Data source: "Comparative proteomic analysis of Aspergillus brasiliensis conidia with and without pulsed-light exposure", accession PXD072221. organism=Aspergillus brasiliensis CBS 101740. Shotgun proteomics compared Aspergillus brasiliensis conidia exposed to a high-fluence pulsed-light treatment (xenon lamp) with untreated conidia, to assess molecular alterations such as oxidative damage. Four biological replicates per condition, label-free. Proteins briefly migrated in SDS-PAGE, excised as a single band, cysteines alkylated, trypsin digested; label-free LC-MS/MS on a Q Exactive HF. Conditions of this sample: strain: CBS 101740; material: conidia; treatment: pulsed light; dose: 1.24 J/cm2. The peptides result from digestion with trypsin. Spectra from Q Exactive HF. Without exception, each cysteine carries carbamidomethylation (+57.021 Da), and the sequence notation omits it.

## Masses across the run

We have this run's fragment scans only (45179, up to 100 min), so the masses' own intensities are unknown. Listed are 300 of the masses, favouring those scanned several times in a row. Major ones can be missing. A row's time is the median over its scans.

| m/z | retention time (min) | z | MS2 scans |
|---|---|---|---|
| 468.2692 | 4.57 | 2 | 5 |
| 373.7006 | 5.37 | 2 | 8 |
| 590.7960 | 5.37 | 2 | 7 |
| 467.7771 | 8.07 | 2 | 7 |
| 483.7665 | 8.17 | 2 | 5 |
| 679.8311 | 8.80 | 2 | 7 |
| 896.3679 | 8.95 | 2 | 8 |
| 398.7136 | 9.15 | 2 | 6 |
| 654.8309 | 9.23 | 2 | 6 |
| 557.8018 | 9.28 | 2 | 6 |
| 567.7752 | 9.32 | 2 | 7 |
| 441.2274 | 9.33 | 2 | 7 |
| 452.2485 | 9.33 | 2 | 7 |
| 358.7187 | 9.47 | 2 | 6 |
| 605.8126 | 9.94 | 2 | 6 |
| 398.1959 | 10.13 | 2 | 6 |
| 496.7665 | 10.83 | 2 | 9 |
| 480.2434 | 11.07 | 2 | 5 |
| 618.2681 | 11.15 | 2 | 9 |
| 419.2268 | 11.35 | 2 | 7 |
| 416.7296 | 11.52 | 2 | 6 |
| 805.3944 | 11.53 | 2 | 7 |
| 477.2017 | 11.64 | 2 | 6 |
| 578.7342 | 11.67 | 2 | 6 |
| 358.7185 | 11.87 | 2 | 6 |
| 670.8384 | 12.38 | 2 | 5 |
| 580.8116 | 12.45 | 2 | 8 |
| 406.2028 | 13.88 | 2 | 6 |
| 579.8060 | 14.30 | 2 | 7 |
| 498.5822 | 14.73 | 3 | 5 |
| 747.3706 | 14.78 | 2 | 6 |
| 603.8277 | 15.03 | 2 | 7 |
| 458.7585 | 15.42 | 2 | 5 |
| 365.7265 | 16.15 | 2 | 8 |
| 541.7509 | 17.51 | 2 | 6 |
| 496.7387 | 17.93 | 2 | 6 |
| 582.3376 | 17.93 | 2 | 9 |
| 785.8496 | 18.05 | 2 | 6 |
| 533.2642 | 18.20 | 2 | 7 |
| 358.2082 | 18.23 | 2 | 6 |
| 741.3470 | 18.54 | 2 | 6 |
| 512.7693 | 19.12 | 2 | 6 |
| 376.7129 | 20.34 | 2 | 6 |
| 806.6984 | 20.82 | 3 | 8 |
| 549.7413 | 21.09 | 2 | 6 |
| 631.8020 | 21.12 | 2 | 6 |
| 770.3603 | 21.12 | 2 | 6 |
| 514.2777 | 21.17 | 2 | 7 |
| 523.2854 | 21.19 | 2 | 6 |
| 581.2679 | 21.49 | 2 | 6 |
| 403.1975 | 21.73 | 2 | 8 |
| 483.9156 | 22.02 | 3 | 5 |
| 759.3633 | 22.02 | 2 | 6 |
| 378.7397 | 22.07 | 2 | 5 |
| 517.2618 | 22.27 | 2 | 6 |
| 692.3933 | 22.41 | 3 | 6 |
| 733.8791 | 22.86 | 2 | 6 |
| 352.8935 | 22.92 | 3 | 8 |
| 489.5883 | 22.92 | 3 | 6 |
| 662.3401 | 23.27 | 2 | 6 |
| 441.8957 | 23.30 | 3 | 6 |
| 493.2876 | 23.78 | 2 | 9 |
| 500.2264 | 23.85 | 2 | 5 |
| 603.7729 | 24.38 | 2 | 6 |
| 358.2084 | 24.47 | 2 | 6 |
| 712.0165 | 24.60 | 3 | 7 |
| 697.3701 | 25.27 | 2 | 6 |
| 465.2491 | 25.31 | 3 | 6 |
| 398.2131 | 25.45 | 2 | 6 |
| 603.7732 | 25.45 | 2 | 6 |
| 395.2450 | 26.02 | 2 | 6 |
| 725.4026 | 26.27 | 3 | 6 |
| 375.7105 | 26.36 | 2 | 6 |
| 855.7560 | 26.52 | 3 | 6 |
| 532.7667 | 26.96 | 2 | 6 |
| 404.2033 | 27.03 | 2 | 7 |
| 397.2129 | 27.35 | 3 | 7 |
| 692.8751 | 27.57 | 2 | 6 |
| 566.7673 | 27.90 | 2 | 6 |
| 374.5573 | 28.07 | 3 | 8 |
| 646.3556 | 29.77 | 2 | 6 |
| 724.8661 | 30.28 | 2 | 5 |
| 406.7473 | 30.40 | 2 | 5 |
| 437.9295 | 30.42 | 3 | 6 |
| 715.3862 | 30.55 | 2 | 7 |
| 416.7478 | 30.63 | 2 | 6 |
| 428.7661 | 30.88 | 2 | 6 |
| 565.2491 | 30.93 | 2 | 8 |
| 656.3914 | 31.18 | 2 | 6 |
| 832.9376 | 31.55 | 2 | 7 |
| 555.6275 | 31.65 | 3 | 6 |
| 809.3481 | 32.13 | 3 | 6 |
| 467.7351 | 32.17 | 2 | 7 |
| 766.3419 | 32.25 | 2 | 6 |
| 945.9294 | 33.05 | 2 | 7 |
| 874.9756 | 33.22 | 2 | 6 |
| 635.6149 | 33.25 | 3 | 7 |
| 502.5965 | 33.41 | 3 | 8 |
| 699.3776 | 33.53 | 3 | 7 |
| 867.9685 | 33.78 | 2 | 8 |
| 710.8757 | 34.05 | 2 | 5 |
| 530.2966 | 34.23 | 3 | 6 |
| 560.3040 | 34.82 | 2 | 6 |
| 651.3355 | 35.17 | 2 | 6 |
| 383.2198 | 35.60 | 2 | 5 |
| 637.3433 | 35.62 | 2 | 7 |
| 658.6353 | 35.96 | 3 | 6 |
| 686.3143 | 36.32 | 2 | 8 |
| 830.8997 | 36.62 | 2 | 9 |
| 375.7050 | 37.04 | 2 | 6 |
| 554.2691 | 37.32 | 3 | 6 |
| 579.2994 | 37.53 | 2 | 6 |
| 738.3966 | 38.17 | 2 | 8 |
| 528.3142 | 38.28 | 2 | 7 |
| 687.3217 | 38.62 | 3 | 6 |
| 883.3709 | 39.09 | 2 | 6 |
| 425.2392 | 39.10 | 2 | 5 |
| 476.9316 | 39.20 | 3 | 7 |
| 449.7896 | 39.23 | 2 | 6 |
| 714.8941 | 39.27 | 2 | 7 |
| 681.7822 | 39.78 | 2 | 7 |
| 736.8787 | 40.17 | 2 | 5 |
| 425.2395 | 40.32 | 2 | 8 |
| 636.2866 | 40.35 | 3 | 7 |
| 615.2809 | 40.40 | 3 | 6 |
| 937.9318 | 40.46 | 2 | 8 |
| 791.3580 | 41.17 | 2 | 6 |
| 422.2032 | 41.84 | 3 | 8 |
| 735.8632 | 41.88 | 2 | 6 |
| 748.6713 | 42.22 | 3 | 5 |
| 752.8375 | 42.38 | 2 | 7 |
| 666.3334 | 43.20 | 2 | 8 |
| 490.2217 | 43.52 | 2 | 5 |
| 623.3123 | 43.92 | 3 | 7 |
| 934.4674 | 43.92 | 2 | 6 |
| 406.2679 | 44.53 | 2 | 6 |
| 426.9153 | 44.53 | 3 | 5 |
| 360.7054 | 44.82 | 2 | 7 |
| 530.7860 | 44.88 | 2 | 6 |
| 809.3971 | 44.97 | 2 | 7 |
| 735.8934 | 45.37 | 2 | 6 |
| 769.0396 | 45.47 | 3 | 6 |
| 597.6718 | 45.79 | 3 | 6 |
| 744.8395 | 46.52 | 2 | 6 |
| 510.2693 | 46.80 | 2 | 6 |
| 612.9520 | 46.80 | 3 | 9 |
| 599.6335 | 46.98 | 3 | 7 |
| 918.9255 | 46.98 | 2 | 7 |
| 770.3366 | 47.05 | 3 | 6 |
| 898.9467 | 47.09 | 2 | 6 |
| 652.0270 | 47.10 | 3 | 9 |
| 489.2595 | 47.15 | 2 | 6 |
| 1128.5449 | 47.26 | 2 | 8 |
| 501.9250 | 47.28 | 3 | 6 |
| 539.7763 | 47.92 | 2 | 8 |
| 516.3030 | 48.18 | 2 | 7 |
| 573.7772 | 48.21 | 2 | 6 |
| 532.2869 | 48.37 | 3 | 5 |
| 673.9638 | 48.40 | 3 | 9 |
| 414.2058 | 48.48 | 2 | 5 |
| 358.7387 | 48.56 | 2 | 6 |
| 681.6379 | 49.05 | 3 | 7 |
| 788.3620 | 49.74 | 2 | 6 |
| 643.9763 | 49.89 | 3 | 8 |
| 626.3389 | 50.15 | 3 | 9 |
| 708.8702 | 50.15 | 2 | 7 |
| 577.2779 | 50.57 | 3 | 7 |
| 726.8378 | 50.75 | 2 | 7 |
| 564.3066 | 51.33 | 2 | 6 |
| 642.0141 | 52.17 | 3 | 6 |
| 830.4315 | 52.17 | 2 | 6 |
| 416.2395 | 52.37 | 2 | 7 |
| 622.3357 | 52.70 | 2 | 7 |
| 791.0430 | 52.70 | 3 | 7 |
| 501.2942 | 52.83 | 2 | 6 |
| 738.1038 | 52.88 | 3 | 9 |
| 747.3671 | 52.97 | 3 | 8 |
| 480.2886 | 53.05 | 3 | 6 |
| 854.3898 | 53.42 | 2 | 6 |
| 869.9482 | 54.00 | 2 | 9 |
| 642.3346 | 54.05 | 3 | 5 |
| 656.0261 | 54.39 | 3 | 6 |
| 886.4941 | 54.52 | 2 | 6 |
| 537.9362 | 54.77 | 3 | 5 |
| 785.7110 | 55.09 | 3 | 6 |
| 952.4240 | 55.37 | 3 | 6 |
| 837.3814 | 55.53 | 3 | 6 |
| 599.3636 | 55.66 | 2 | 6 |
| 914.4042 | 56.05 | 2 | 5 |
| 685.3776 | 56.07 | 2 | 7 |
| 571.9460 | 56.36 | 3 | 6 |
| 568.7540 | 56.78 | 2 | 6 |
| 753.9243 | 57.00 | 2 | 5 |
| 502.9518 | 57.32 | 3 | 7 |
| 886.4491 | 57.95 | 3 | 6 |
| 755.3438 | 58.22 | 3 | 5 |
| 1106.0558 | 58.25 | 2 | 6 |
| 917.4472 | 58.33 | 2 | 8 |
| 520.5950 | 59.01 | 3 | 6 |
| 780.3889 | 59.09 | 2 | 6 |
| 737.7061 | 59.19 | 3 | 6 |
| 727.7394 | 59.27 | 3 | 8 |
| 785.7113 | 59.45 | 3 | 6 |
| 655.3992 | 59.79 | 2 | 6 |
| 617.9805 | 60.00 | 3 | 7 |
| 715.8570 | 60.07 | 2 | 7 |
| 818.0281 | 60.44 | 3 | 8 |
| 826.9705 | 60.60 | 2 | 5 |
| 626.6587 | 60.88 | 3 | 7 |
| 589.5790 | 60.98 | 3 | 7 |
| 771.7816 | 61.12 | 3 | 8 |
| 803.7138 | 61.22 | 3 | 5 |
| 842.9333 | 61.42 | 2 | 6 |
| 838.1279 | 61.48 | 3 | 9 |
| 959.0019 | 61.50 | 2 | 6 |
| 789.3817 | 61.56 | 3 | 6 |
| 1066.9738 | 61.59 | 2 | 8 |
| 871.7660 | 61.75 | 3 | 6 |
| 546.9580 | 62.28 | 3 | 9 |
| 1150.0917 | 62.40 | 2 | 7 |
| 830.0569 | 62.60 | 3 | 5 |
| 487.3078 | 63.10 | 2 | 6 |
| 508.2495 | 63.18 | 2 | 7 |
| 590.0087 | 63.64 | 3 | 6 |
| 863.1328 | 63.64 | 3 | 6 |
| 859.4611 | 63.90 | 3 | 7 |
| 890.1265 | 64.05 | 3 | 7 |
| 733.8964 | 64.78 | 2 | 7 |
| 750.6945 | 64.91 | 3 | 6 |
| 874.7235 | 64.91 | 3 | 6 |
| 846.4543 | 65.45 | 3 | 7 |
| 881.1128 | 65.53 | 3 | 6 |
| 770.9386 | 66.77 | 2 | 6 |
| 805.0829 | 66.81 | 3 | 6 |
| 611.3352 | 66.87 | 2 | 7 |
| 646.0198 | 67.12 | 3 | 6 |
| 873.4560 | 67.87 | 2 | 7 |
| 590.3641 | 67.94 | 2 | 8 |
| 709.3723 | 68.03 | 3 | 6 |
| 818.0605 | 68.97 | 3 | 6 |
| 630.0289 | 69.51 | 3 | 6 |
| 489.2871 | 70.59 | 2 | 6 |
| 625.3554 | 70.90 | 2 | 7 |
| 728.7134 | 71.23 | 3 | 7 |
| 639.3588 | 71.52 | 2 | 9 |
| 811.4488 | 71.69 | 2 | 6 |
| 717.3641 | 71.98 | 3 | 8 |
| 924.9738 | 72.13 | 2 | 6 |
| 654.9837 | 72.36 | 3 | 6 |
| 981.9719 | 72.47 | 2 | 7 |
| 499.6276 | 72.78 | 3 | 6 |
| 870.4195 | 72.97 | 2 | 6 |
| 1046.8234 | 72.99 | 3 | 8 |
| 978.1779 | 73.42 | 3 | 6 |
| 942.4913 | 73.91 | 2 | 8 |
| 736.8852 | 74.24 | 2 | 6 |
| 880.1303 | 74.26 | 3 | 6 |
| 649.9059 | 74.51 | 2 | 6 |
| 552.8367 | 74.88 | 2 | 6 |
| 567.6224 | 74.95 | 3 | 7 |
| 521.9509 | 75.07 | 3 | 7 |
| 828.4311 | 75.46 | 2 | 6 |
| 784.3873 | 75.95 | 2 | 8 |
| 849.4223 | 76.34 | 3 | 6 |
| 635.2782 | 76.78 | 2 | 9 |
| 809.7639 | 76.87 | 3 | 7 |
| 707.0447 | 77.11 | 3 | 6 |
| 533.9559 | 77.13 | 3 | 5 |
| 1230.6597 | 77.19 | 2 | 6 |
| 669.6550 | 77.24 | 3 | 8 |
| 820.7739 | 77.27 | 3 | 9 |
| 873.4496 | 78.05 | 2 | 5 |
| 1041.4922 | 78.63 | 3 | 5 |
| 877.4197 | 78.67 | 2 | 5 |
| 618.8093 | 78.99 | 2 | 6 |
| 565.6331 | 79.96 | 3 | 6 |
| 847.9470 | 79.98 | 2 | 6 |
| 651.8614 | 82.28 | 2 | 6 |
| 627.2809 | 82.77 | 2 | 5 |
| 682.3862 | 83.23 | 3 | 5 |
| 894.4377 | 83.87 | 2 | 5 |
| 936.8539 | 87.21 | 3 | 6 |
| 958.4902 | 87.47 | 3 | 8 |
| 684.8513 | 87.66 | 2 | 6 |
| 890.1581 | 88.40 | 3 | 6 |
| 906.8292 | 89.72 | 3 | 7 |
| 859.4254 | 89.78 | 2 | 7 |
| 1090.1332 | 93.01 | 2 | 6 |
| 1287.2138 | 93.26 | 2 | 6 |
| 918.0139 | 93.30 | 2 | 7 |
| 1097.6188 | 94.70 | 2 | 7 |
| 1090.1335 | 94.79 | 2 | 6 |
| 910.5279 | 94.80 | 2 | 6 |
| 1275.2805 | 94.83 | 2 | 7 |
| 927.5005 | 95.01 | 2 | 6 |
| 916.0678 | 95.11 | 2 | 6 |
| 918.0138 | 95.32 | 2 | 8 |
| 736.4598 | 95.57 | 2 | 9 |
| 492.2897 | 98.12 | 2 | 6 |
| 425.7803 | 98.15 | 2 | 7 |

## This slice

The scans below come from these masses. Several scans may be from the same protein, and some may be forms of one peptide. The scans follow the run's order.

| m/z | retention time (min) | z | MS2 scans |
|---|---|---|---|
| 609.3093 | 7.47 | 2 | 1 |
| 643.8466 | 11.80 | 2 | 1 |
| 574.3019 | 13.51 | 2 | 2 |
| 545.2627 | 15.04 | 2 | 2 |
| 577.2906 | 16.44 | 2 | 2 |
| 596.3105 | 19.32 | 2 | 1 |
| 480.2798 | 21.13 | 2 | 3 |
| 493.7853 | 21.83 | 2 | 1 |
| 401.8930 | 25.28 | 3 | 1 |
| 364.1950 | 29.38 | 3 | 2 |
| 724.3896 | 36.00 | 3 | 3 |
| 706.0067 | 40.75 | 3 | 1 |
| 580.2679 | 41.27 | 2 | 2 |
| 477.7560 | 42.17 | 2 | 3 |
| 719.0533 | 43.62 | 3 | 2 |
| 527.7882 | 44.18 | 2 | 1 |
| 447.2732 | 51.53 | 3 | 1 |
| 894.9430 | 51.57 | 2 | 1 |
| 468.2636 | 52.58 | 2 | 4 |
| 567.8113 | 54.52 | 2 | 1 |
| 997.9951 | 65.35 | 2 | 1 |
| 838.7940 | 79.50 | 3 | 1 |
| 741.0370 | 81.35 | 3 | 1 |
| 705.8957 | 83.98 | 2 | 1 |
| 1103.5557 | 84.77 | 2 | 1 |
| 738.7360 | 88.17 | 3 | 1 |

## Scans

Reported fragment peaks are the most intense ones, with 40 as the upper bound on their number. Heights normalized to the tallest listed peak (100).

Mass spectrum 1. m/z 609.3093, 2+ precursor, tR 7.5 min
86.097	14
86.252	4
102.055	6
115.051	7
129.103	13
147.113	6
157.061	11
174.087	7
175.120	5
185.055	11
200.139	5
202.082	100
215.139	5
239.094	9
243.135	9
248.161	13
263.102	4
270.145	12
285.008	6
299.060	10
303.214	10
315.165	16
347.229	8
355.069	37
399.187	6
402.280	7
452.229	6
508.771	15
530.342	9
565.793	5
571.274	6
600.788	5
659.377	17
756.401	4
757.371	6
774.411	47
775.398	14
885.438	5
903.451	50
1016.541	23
Marked peaks:
y1: 147.113
y2: 303.214
y3: 402.280
y4: 530.342
y5: 659.377
y6: 774.411
y7: 903.451
y7²⁺: 452.229
y8: 1016.541
y8²⁺: 508.771
y9²⁺: 565.793
b2: 202.082
b3: 315.165
y1-H2O: 129.103
y6-H2O: 756.401
y7-H2O: 885.438
b2-NH3: 185.055
a2: 174.087
LE-CO internal: 215.139
LE internal: 243.135
Imm-L/I: 86.097
Imm-E: 102.055
Likeliest peptide: SNLEDEQVRK - near certain, 99%

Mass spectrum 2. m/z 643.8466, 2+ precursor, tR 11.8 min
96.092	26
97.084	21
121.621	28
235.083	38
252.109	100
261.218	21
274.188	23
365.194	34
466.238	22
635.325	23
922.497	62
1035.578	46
Marked peaks:
y2: 274.188
y8: 922.497
y9: 1035.578
b2: 252.109
b3: 365.194
b2-NH3: 235.083
p-NH3²⁺: 635.325
Likeliest peptide: NHLLVYGDTVR - likely, 70%; else anything else - long shot, 30%

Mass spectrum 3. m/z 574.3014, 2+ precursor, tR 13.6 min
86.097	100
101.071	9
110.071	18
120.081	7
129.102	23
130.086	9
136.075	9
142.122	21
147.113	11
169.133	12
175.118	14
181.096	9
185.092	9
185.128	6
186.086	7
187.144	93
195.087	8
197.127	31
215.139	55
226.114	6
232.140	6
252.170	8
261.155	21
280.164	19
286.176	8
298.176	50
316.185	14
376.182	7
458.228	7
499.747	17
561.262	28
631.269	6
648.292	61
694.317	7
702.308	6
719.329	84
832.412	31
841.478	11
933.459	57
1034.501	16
Marked peaks:
y1: 147.113
y2: 261.155
y3: 376.182
y5: 561.262
y6: 648.292
y7: 719.329
y8: 832.412
y9: 933.459
y10: 1034.501
b2: 215.139
b3: 316.185
y1-H2O: 129.102
y1-NH3: 130.086
y6-NH3: 631.269
y7-NH3: 702.308
y9-H2O²⁺: 458.228
b2-H2O: 197.127
b3-H2O: 298.176
a2: 187.144
LA internal: 185.128
GQ internal: 186.086
TLA internal: 286.176
Imm-L/I: 86.097
Imm-Q: 101.071
Likeliest peptide: ITTLASGQDNK - near certain, 99%

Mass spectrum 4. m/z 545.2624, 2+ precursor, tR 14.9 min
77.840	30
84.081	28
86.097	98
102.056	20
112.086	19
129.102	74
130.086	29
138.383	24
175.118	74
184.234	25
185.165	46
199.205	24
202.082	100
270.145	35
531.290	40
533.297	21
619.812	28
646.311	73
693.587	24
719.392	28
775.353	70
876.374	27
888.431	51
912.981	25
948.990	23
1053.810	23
Compared with scan 1, this peptide measures about 128.09 Da lighter. Recurring here: scan 1's b2. Moved by the same mass: scan 1's y2 to 175.118 (y1 here), y5 to 531.290 (y4 here), y6 to 646.311 (y5 here), y7 to 775.353 (y6 here), y8 to 888.431 (y7 here).
Marked peaks:
y1: 175.118
y4: 531.290
y5: 646.311
y6: 775.353
y7: 888.431
b2: 202.082
Imm-L/I: 86.097
Imm-E: 102.056
Imm-R-NH3: 112.086
Likeliest peptide: SNLEDEQVR - near certain, 99%

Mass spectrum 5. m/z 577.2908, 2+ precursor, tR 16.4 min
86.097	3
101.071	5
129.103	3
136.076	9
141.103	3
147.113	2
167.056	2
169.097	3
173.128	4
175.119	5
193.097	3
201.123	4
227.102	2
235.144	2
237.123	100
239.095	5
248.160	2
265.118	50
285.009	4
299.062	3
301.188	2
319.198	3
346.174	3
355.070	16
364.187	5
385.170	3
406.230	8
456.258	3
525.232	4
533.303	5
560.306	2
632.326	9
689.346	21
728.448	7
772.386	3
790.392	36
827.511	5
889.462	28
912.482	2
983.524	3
Marked peaks:
y1: 147.113
y2: 248.160
y3: 319.198
y4: 406.230
y6: 632.326
y7: 689.346
y8: 790.392
y9: 889.462
b2: 265.118
b3: 364.187
y1-H2O: 129.103
y3-H2O: 301.188
y8-H2O: 772.386
b3-H2O: 346.174
a2: 237.123
VT-CO internal: 173.128
VT internal: 201.123
PE internal: 227.102
TGPE internal: 385.170
Imm-Y: 136.076
Likeliest peptide: TYVTGPESATK - near certain, 99%

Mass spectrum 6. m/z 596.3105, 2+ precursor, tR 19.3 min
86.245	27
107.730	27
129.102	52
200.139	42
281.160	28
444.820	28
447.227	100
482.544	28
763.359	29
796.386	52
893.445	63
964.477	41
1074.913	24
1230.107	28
Marked peaks:
y8: 796.386
y9: 893.445
y9²⁺: 447.227
y10: 964.477
b3-H2O: 281.160
a2: 200.139
Likeliest peptide: QVAPPSGPDAPR - very likely, 90%

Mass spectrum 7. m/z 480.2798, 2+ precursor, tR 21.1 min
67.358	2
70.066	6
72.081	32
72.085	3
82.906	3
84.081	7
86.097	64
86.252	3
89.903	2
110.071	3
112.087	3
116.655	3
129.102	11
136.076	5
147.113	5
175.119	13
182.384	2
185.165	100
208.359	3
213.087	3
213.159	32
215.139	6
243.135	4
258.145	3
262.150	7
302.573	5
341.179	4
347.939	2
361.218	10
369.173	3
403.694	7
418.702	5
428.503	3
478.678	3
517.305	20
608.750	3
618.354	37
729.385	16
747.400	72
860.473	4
Marked peaks:
y1: 175.119
y2: 262.150
y3: 361.218
y5: 517.305
y6: 618.354
y7: 747.400
y8: 860.473
b2: 213.159
y7-H2O: 729.385
a2: 185.165
IE-CO internal: 215.139
IE internal: 243.135
TGV internal: 258.145
Imm-V: 72.081
Imm-L/I: 86.097
Imm-R-NH3: 112.087
Likeliest peptide: VIETGVVSR - near certain, 99%

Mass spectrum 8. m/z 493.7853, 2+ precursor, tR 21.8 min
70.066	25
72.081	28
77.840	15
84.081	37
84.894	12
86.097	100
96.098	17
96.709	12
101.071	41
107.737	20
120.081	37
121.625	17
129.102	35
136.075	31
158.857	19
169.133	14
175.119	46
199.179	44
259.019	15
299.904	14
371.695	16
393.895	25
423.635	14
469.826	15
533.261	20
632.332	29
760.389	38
Marked peaks:
y1: 175.119
y4: 533.261
y5: 632.332
y6: 760.389
y6-H2O²⁺: 371.695
a2: 199.179
Imm-V: 72.081
Imm-L/I: 86.097
Imm-Q: 101.071
Likeliest peptide: ILQVTEQR - very likely, 95%

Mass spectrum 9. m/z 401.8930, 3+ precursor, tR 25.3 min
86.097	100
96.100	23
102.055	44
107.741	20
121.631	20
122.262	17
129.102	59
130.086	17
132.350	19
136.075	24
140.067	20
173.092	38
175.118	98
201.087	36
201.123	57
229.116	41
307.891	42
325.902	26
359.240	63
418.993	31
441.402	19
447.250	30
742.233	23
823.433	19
Marked peaks: no ion series assigned
Likeliest peptide: no confident match

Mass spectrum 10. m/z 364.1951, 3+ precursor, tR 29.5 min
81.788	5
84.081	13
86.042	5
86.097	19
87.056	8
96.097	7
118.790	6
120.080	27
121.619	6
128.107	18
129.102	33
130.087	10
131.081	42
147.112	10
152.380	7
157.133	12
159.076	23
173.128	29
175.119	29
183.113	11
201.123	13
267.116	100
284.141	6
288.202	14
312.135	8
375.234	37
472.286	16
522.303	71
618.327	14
Marked peaks: no ion series assigned
Likeliest peptide: unidentified

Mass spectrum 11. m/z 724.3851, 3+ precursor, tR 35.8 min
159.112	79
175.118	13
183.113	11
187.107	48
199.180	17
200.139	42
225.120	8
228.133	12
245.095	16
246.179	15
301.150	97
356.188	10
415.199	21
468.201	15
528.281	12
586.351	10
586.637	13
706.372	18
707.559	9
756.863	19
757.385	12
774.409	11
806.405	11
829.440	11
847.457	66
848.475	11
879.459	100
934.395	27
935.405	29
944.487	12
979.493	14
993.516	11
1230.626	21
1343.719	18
Marked peaks:
y2: 246.179
y5: 586.351
y7: 829.440
y8: 944.487
y11: 1230.626
y12: 1343.719
y16²⁺: 879.459
b2: 187.107
b3: 301.150
y9-NH3²⁺: 528.281
y16-CH4SO²⁺: 847.457
a2: 159.112
NI-CO internal: 200.139
NI internal: 228.133
PM[Oxidation] internal: 245.095
PM[Oxidation]AV internal: 415.199
Likeliest peptide: SVNIPM[Oxidation]AVLASKDENPKDVK - very likely, 90%

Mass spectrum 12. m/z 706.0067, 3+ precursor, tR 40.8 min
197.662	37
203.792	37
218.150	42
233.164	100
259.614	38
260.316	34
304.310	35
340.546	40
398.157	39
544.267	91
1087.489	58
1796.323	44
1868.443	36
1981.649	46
Marked peaks:
y2: 218.150
y5: 544.267
y10: 1087.489
a2: 233.164
Likeliest peptide: LFTAAVQCHPAM[Oxidation]LDPNDAK with an M+1 precursor - toss-up, 40%; else anything else - toss-up, 60%

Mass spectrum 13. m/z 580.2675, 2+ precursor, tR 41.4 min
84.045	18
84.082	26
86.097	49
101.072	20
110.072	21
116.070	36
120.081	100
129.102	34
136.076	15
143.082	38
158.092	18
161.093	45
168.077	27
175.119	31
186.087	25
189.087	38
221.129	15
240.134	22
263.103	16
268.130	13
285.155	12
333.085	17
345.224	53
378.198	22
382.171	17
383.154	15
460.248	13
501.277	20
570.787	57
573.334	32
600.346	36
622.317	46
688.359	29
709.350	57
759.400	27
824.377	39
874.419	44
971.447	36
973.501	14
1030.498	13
Marked peaks:
y4: 378.198
y6: 622.317
y7: 709.350
y8: 824.377
y9: 971.447
b2: 189.087
y1-H2O: 129.102
a2: 161.093
Imm-K-NH3: 84.082
Imm-F: 120.081
Likeliest peptide: STFDSPFGSSK - near certain, 99%

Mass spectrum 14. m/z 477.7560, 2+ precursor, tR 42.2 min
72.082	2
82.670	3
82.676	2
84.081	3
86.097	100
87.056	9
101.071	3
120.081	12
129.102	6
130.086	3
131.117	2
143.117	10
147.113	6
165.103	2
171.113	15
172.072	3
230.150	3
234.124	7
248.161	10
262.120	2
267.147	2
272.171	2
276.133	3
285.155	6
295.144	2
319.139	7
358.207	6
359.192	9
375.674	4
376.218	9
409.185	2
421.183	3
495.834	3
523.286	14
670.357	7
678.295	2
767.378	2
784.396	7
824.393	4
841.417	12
Marked peaks:
y1: 147.113
y2: 248.161
y3: 376.218
y4: 523.286
y5: 670.357
y6: 784.396
y7: 841.417
b2: 171.113
b3: 285.155
y1-H2O: 129.102
y1-NH3: 130.086
y2-H2O: 230.150
y3-H2O: 358.207
y3-NH3: 359.192
y6-NH3: 767.378
y7-NH3: 824.393
b3-H2O: 267.147
a2: 143.117
GN internal: 172.072
NF-CO internal: 234.124
NF internal: 262.120
FQ internal: 276.133
FF internal: 295.144
GNF internal: 319.139
NFF internal: 409.185
Imm-K-NH3: 84.081
Imm-L/I: 86.097
Imm-N: 87.056
Imm-Q: 101.071
Imm-F: 120.081
Likeliest peptide: LGNFFQTK - near certain, 99%

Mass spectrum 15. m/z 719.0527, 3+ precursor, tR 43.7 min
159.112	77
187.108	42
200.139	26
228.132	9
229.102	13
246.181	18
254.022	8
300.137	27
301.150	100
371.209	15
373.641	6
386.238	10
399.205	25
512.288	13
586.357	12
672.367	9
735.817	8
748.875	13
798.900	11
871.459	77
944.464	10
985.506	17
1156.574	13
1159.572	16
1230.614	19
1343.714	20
Against scan 11, the neutral mass is about 16.00 Da lighter. Shared peaks include that scan's b2, b3, y2, y5, y11 and y12. Shifted by that mass, divided by the ion's charge: scan 11's y16²⁺ to 871.459.
Marked peaks:
y2: 246.181
y5: 586.357
y8: 944.464
y11: 1230.614
y12: 1343.714
y12²⁺: 672.367
y16²⁺: 871.459
b2: 187.108
b3: 301.150
a2: 159.112
NI-CO internal: 200.139
NI internal: 228.132
PM internal: 229.102
PMA internal: 300.137
PMAV internal: 399.205
PMAVL internal: 512.288
Likeliest peptide: SVNIPMAVLASKDENPKDVK - very likely, 90%

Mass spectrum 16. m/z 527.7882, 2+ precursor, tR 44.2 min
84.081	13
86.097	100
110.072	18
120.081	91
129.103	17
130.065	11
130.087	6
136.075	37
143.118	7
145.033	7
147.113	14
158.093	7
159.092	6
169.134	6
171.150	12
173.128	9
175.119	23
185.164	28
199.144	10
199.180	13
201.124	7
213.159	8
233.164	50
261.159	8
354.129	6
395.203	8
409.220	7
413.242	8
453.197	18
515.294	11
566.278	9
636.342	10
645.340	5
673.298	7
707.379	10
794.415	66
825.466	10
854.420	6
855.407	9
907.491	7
Marked peaks:
y1: 175.119
y3: 409.220
y5: 636.342
y6: 707.379
y7: 794.415
y8: 907.491
b2: 261.159
y1-NH3: 158.093
a2: 233.164
LS-CO internal: 173.128
LS internal: 201.124
Imm-L/I: 86.097
Imm-F: 120.081
Imm-Y: 136.075
Likeliest peptide: FLSANLYAR - near certain, 99%

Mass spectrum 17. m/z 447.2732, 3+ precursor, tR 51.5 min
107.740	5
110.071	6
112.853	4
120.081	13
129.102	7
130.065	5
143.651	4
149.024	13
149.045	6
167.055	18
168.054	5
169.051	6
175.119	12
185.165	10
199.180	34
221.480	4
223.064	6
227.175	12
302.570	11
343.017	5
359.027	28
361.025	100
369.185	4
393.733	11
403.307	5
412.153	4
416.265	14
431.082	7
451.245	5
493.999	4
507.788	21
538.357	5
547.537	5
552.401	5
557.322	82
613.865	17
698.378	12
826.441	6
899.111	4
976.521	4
Marked peaks:
y1: 175.119
y3: 416.265
y6²⁺: 393.733
y7²⁺: 451.245
y8²⁺: 507.788
y9²⁺: 557.322
y10²⁺: 613.865
b2: 227.175
a2: 199.180
Likeliest peptide: LIVLDRVDQLR - near certain, 99%

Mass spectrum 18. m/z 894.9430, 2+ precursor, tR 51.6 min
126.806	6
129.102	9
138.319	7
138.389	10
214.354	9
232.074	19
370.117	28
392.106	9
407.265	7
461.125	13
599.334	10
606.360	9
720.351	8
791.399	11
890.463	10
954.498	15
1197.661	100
Marked peaks:
y7: 791.399
y8: 890.463
y11: 1197.661
y11²⁺: 599.334
b2: 232.074
b3: 392.106
y1-H2O: 129.102
b4-H2O: 461.125
PPIV internal: 407.265
PPIVAQ internal: 606.360
Likeliest peptide: ACCSIPPIVAQGYQPK - very likely, 90%

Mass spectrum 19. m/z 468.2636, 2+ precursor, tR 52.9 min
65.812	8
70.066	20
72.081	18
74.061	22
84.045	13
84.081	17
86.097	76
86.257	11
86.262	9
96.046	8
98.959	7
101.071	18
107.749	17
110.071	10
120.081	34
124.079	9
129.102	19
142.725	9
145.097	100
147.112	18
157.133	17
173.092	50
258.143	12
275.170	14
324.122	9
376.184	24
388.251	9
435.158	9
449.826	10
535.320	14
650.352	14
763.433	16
Marked peaks:
y1: 147.112
y2: 275.170
y3: 388.251
y4: 535.320
y5: 650.352
y6: 763.433
b2: 173.092
y1-H2O: 129.102
y2-NH3: 258.143
a1: 74.061
a2: 145.097
LDF internal: 376.184
Imm-Q-NH3: 84.045
Imm-K-NH3: 84.081
Imm-L/I: 86.097
Imm-Q: 101.071
Imm-F: 120.081
Likeliest peptide: TALDFLQK - near certain, 99%

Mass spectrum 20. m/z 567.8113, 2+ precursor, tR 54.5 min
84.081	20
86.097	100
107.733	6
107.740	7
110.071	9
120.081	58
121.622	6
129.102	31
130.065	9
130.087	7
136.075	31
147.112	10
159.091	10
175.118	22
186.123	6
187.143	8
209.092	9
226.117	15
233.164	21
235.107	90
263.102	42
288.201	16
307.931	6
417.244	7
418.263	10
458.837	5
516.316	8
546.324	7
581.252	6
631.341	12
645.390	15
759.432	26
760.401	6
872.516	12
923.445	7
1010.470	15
Marked peaks:
y1: 147.112
y4: 418.263
y5: 546.324
y6: 645.390
y7: 759.432
y8: 872.516
b2: 263.102
y1-H2O: 129.102
y1-NH3: 130.087
a2: 235.107
Imm-K-NH3: 84.081
Imm-L/I: 86.097
Imm-F: 120.081
Likeliest peptide: DFLNVQATVK - near certain, 99%

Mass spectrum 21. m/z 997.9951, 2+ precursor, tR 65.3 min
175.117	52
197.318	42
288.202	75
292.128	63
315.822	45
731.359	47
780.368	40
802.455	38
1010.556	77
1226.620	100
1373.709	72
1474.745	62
Marked peaks:
y1: 175.117
y2: 288.202
y9: 1010.556
y11: 1226.620
y12: 1373.709
y13: 1474.745
YQ internal: 292.128
Likeliest peptide: SAYQATFDTPVLSNPDLR - very likely, 90%

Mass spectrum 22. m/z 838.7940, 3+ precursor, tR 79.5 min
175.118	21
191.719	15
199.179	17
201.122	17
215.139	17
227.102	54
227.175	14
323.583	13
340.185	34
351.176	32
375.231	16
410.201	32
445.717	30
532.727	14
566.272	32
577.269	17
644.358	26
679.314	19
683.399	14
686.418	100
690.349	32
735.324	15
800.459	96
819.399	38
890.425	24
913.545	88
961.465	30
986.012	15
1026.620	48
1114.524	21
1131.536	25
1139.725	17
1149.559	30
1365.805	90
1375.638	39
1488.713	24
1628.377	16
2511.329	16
Marked peaks:
y1: 175.118
y3: 375.231
y6: 686.418
y7: 800.459
y8: 913.545
y9: 1026.620
y10: 1139.725
y12: 1365.805
y12²⁺: 683.399
b3: 351.176
b5: 577.269
b6: 690.349
b7: 819.399
b7²⁺: 410.201
b8: 890.425
b8²⁺: 445.717
b9: 961.465
b11: 1149.559
b13: 1375.638
b14: 1488.713
b11-H2O: 1131.536
b11-H2O²⁺: 566.272
b13-H2O²⁺: 679.314
LL-CO internal: 199.179
IS internal: 201.122
LT internal: 215.139
PE internal: 227.102
LL internal: 227.175
PEI internal: 340.185
Likeliest peptide: HNVPEIEAATSPELLLNPLTISR - near certain, 99%

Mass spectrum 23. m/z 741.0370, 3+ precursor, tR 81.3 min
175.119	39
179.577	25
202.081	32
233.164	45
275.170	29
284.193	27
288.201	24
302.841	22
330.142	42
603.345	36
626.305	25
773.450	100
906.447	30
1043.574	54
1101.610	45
Marked peaks:
y3: 275.170
y7: 603.345
y9: 773.450
y13: 1101.610
b2: 202.081
b3: 330.142
Likeliest peptide: SNQVFSYFM[Oxidation]AGSLGLASAVGAK - very likely, 90%

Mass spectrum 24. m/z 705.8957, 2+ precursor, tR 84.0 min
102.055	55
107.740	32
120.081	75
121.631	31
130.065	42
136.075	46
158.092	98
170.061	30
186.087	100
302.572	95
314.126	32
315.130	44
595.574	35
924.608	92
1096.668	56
Marked peaks:
y8: 924.608
y10: 1096.668
b2: 186.087
b3: 315.130
a2: 158.092
Imm-E: 102.055
Likeliest peptide: NAEGDPIIDLLLK - very likely, 90%

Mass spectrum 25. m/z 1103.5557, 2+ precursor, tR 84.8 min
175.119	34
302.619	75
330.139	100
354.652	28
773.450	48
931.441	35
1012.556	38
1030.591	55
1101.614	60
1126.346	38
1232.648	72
Marked peaks:
y9: 773.450
y12: 1030.591
y13: 1101.614
y14: 1232.648
b3: 330.139
Likeliest peptide: SNQVFSYFMAGSLGLASAVGAK with an M+1 precursor - toss-up, 60%; else anything else - toss-up, 40%

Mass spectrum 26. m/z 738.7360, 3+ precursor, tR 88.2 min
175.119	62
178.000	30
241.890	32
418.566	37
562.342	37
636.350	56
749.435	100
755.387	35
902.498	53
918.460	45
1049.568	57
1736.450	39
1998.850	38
Marked peaks:
y6: 636.350
y7: 749.435
b7: 755.387
b8: 918.460
Likeliest peptide: QLILDGDYYLATVLSSTLTK - toss-up, 60%; else anything else - toss-up, 40%

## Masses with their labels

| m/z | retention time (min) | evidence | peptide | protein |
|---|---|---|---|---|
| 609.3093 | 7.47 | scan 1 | SNLEDEQVRK | Dienelactone hydrolase domain-containing protein (A0A1L9UE08) |
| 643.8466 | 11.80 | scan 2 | NHLLVYGDTVR (uncertain) | - |
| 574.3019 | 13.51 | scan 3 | ITTLASGQDNK | Dienelactone hydrolase domain-containing protein (A0A1L9UE08) |
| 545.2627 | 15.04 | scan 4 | SNLEDEQVR | Dienelactone hydrolase domain-containing protein (A0A1L9UE08) |
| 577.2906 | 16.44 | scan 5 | TYVTGPESATK | Dienelactone hydrolase domain-containing protein (A0A1L9UE08) |
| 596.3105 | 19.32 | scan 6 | QVAPPSGPDAPR | DNA damage-binding protein 1 (A0A1L9UP73) |
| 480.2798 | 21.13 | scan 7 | VIETGVVSR | Importin subunit alpha (A0A1L9U5E8) |
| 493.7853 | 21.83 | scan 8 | ILQVTEQR | DNA damage-binding protein 1 (A0A1L9UP73) |
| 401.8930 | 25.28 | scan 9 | unknown | - |
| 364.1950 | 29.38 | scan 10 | unknown | - |
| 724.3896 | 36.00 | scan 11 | SVNIPM[Oxidation]AVLASKDENPKDVK | Dienelactone hydrolase domain-containing protein (A0A1L9UE08) |
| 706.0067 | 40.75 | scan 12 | LFTAAVQCHPAM[Oxidation]LDPNDAK with an M+1 precursor (only a guess) | Dienelactone hydrolase domain-containing protein (A0A1L9UE08), if the peptide is right |
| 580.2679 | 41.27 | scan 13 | STFDSPFGSSK | Cytochrome b-c1 complex subunit Rieske, mitochondrial (A0A1L9UZM5) |
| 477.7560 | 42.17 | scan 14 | LGNFFQTK | Dienelactone hydrolase domain-containing protein (A0A1L9UE08) |
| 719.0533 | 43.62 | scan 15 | SVNIPMAVLASKDENPKDVK | Dienelactone hydrolase domain-containing protein (A0A1L9UE08) |
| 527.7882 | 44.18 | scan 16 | FLSANLYAR | Coatomer subunit beta (A0A1L9UQ15) |
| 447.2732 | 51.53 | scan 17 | LIVLDRVDQLR | Coatomer subunit beta (A0A1L9UQ15) |
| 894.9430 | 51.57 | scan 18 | ACCSIPPIVAQGYQPK | Dienelactone hydrolase domain-containing protein (A0A1L9UE08) |
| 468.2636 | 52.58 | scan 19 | TALDFLQK | Dienelactone hydrolase domain-containing protein (A0A1L9UE08) |
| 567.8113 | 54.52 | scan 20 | DFLNVQATVK | Coatomer subunit beta (A0A1L9UQ15) |
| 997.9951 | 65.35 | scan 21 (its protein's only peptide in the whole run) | SAYQATFDTPVLSNPDLR | Bacterial surface antigen (D15) domain-containing protein (A0A1L9UYX3) (rests on one peptide) |
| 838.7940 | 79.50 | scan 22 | HNVPEIEAATSPELLLNPLTISR | Actin-related protein 2/3 complex subunit 4 (A0A1L9UE72) |
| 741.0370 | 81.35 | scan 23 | SNQVFSYFM[Oxidation]AGSLGLASAVGAK | Cytochrome b-c1 complex subunit Rieske, mitochondrial (A0A1L9UZM5) |
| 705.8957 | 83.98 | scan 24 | NAEGDPIIDLLLK | Uncharacterized protein (A0A1L9UQ93) |
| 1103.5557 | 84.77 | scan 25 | SNQVFSYFMAGSLGLASAVGAK with an M+1 precursor (uncertain) | Cytochrome b-c1 complex subunit Rieske, mitochondrial (A0A1L9UZM5), if the peptide is right |
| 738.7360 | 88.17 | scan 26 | QLILDGDYYLATVLSSTLTK (uncertain) | Coatomer subunit beta (A0A1L9UQ15), if the peptide is right |

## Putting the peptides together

- Scans 1, 3, 4, 5, 11, 14, 15, 18 and 19: 8 peptides of Dienelactone hydrolase domain-containing protein (ASPBRDRAFT_45203, A0A1L9UE08). These scans cover residues 43-58, 69-79, 138-145, 185-195, 215-234, 261-270 and 278-285 of its 287 residues. Scan 12 may belong here too.
- Scans 6 and 8: 2 peptides of DNA damage-binding protein 1 (ASPBRDRAFT_122411, A0A1L9UP73). These scans cover residues 154-165 and 499-506 of its 1140 residues.
- Scans 13 and 23: 2 peptides of Cytochrome b-c1 complex subunit Rieske, mitochondrial (ASPBRDRAFT_114846, A0A1L9UZM5). These scans cover residues 41-51 and 73-94 of its 238 residues. Scan 25 may belong here too.
- Scans 16, 17 and 20: 3 peptides of Coatomer subunit beta (ASPBRDRAFT_174744, A0A1L9UQ15). These scans cover residues 299-309, 789-798 and 897-905 of its 955 residues. Scan 26 may belong here too.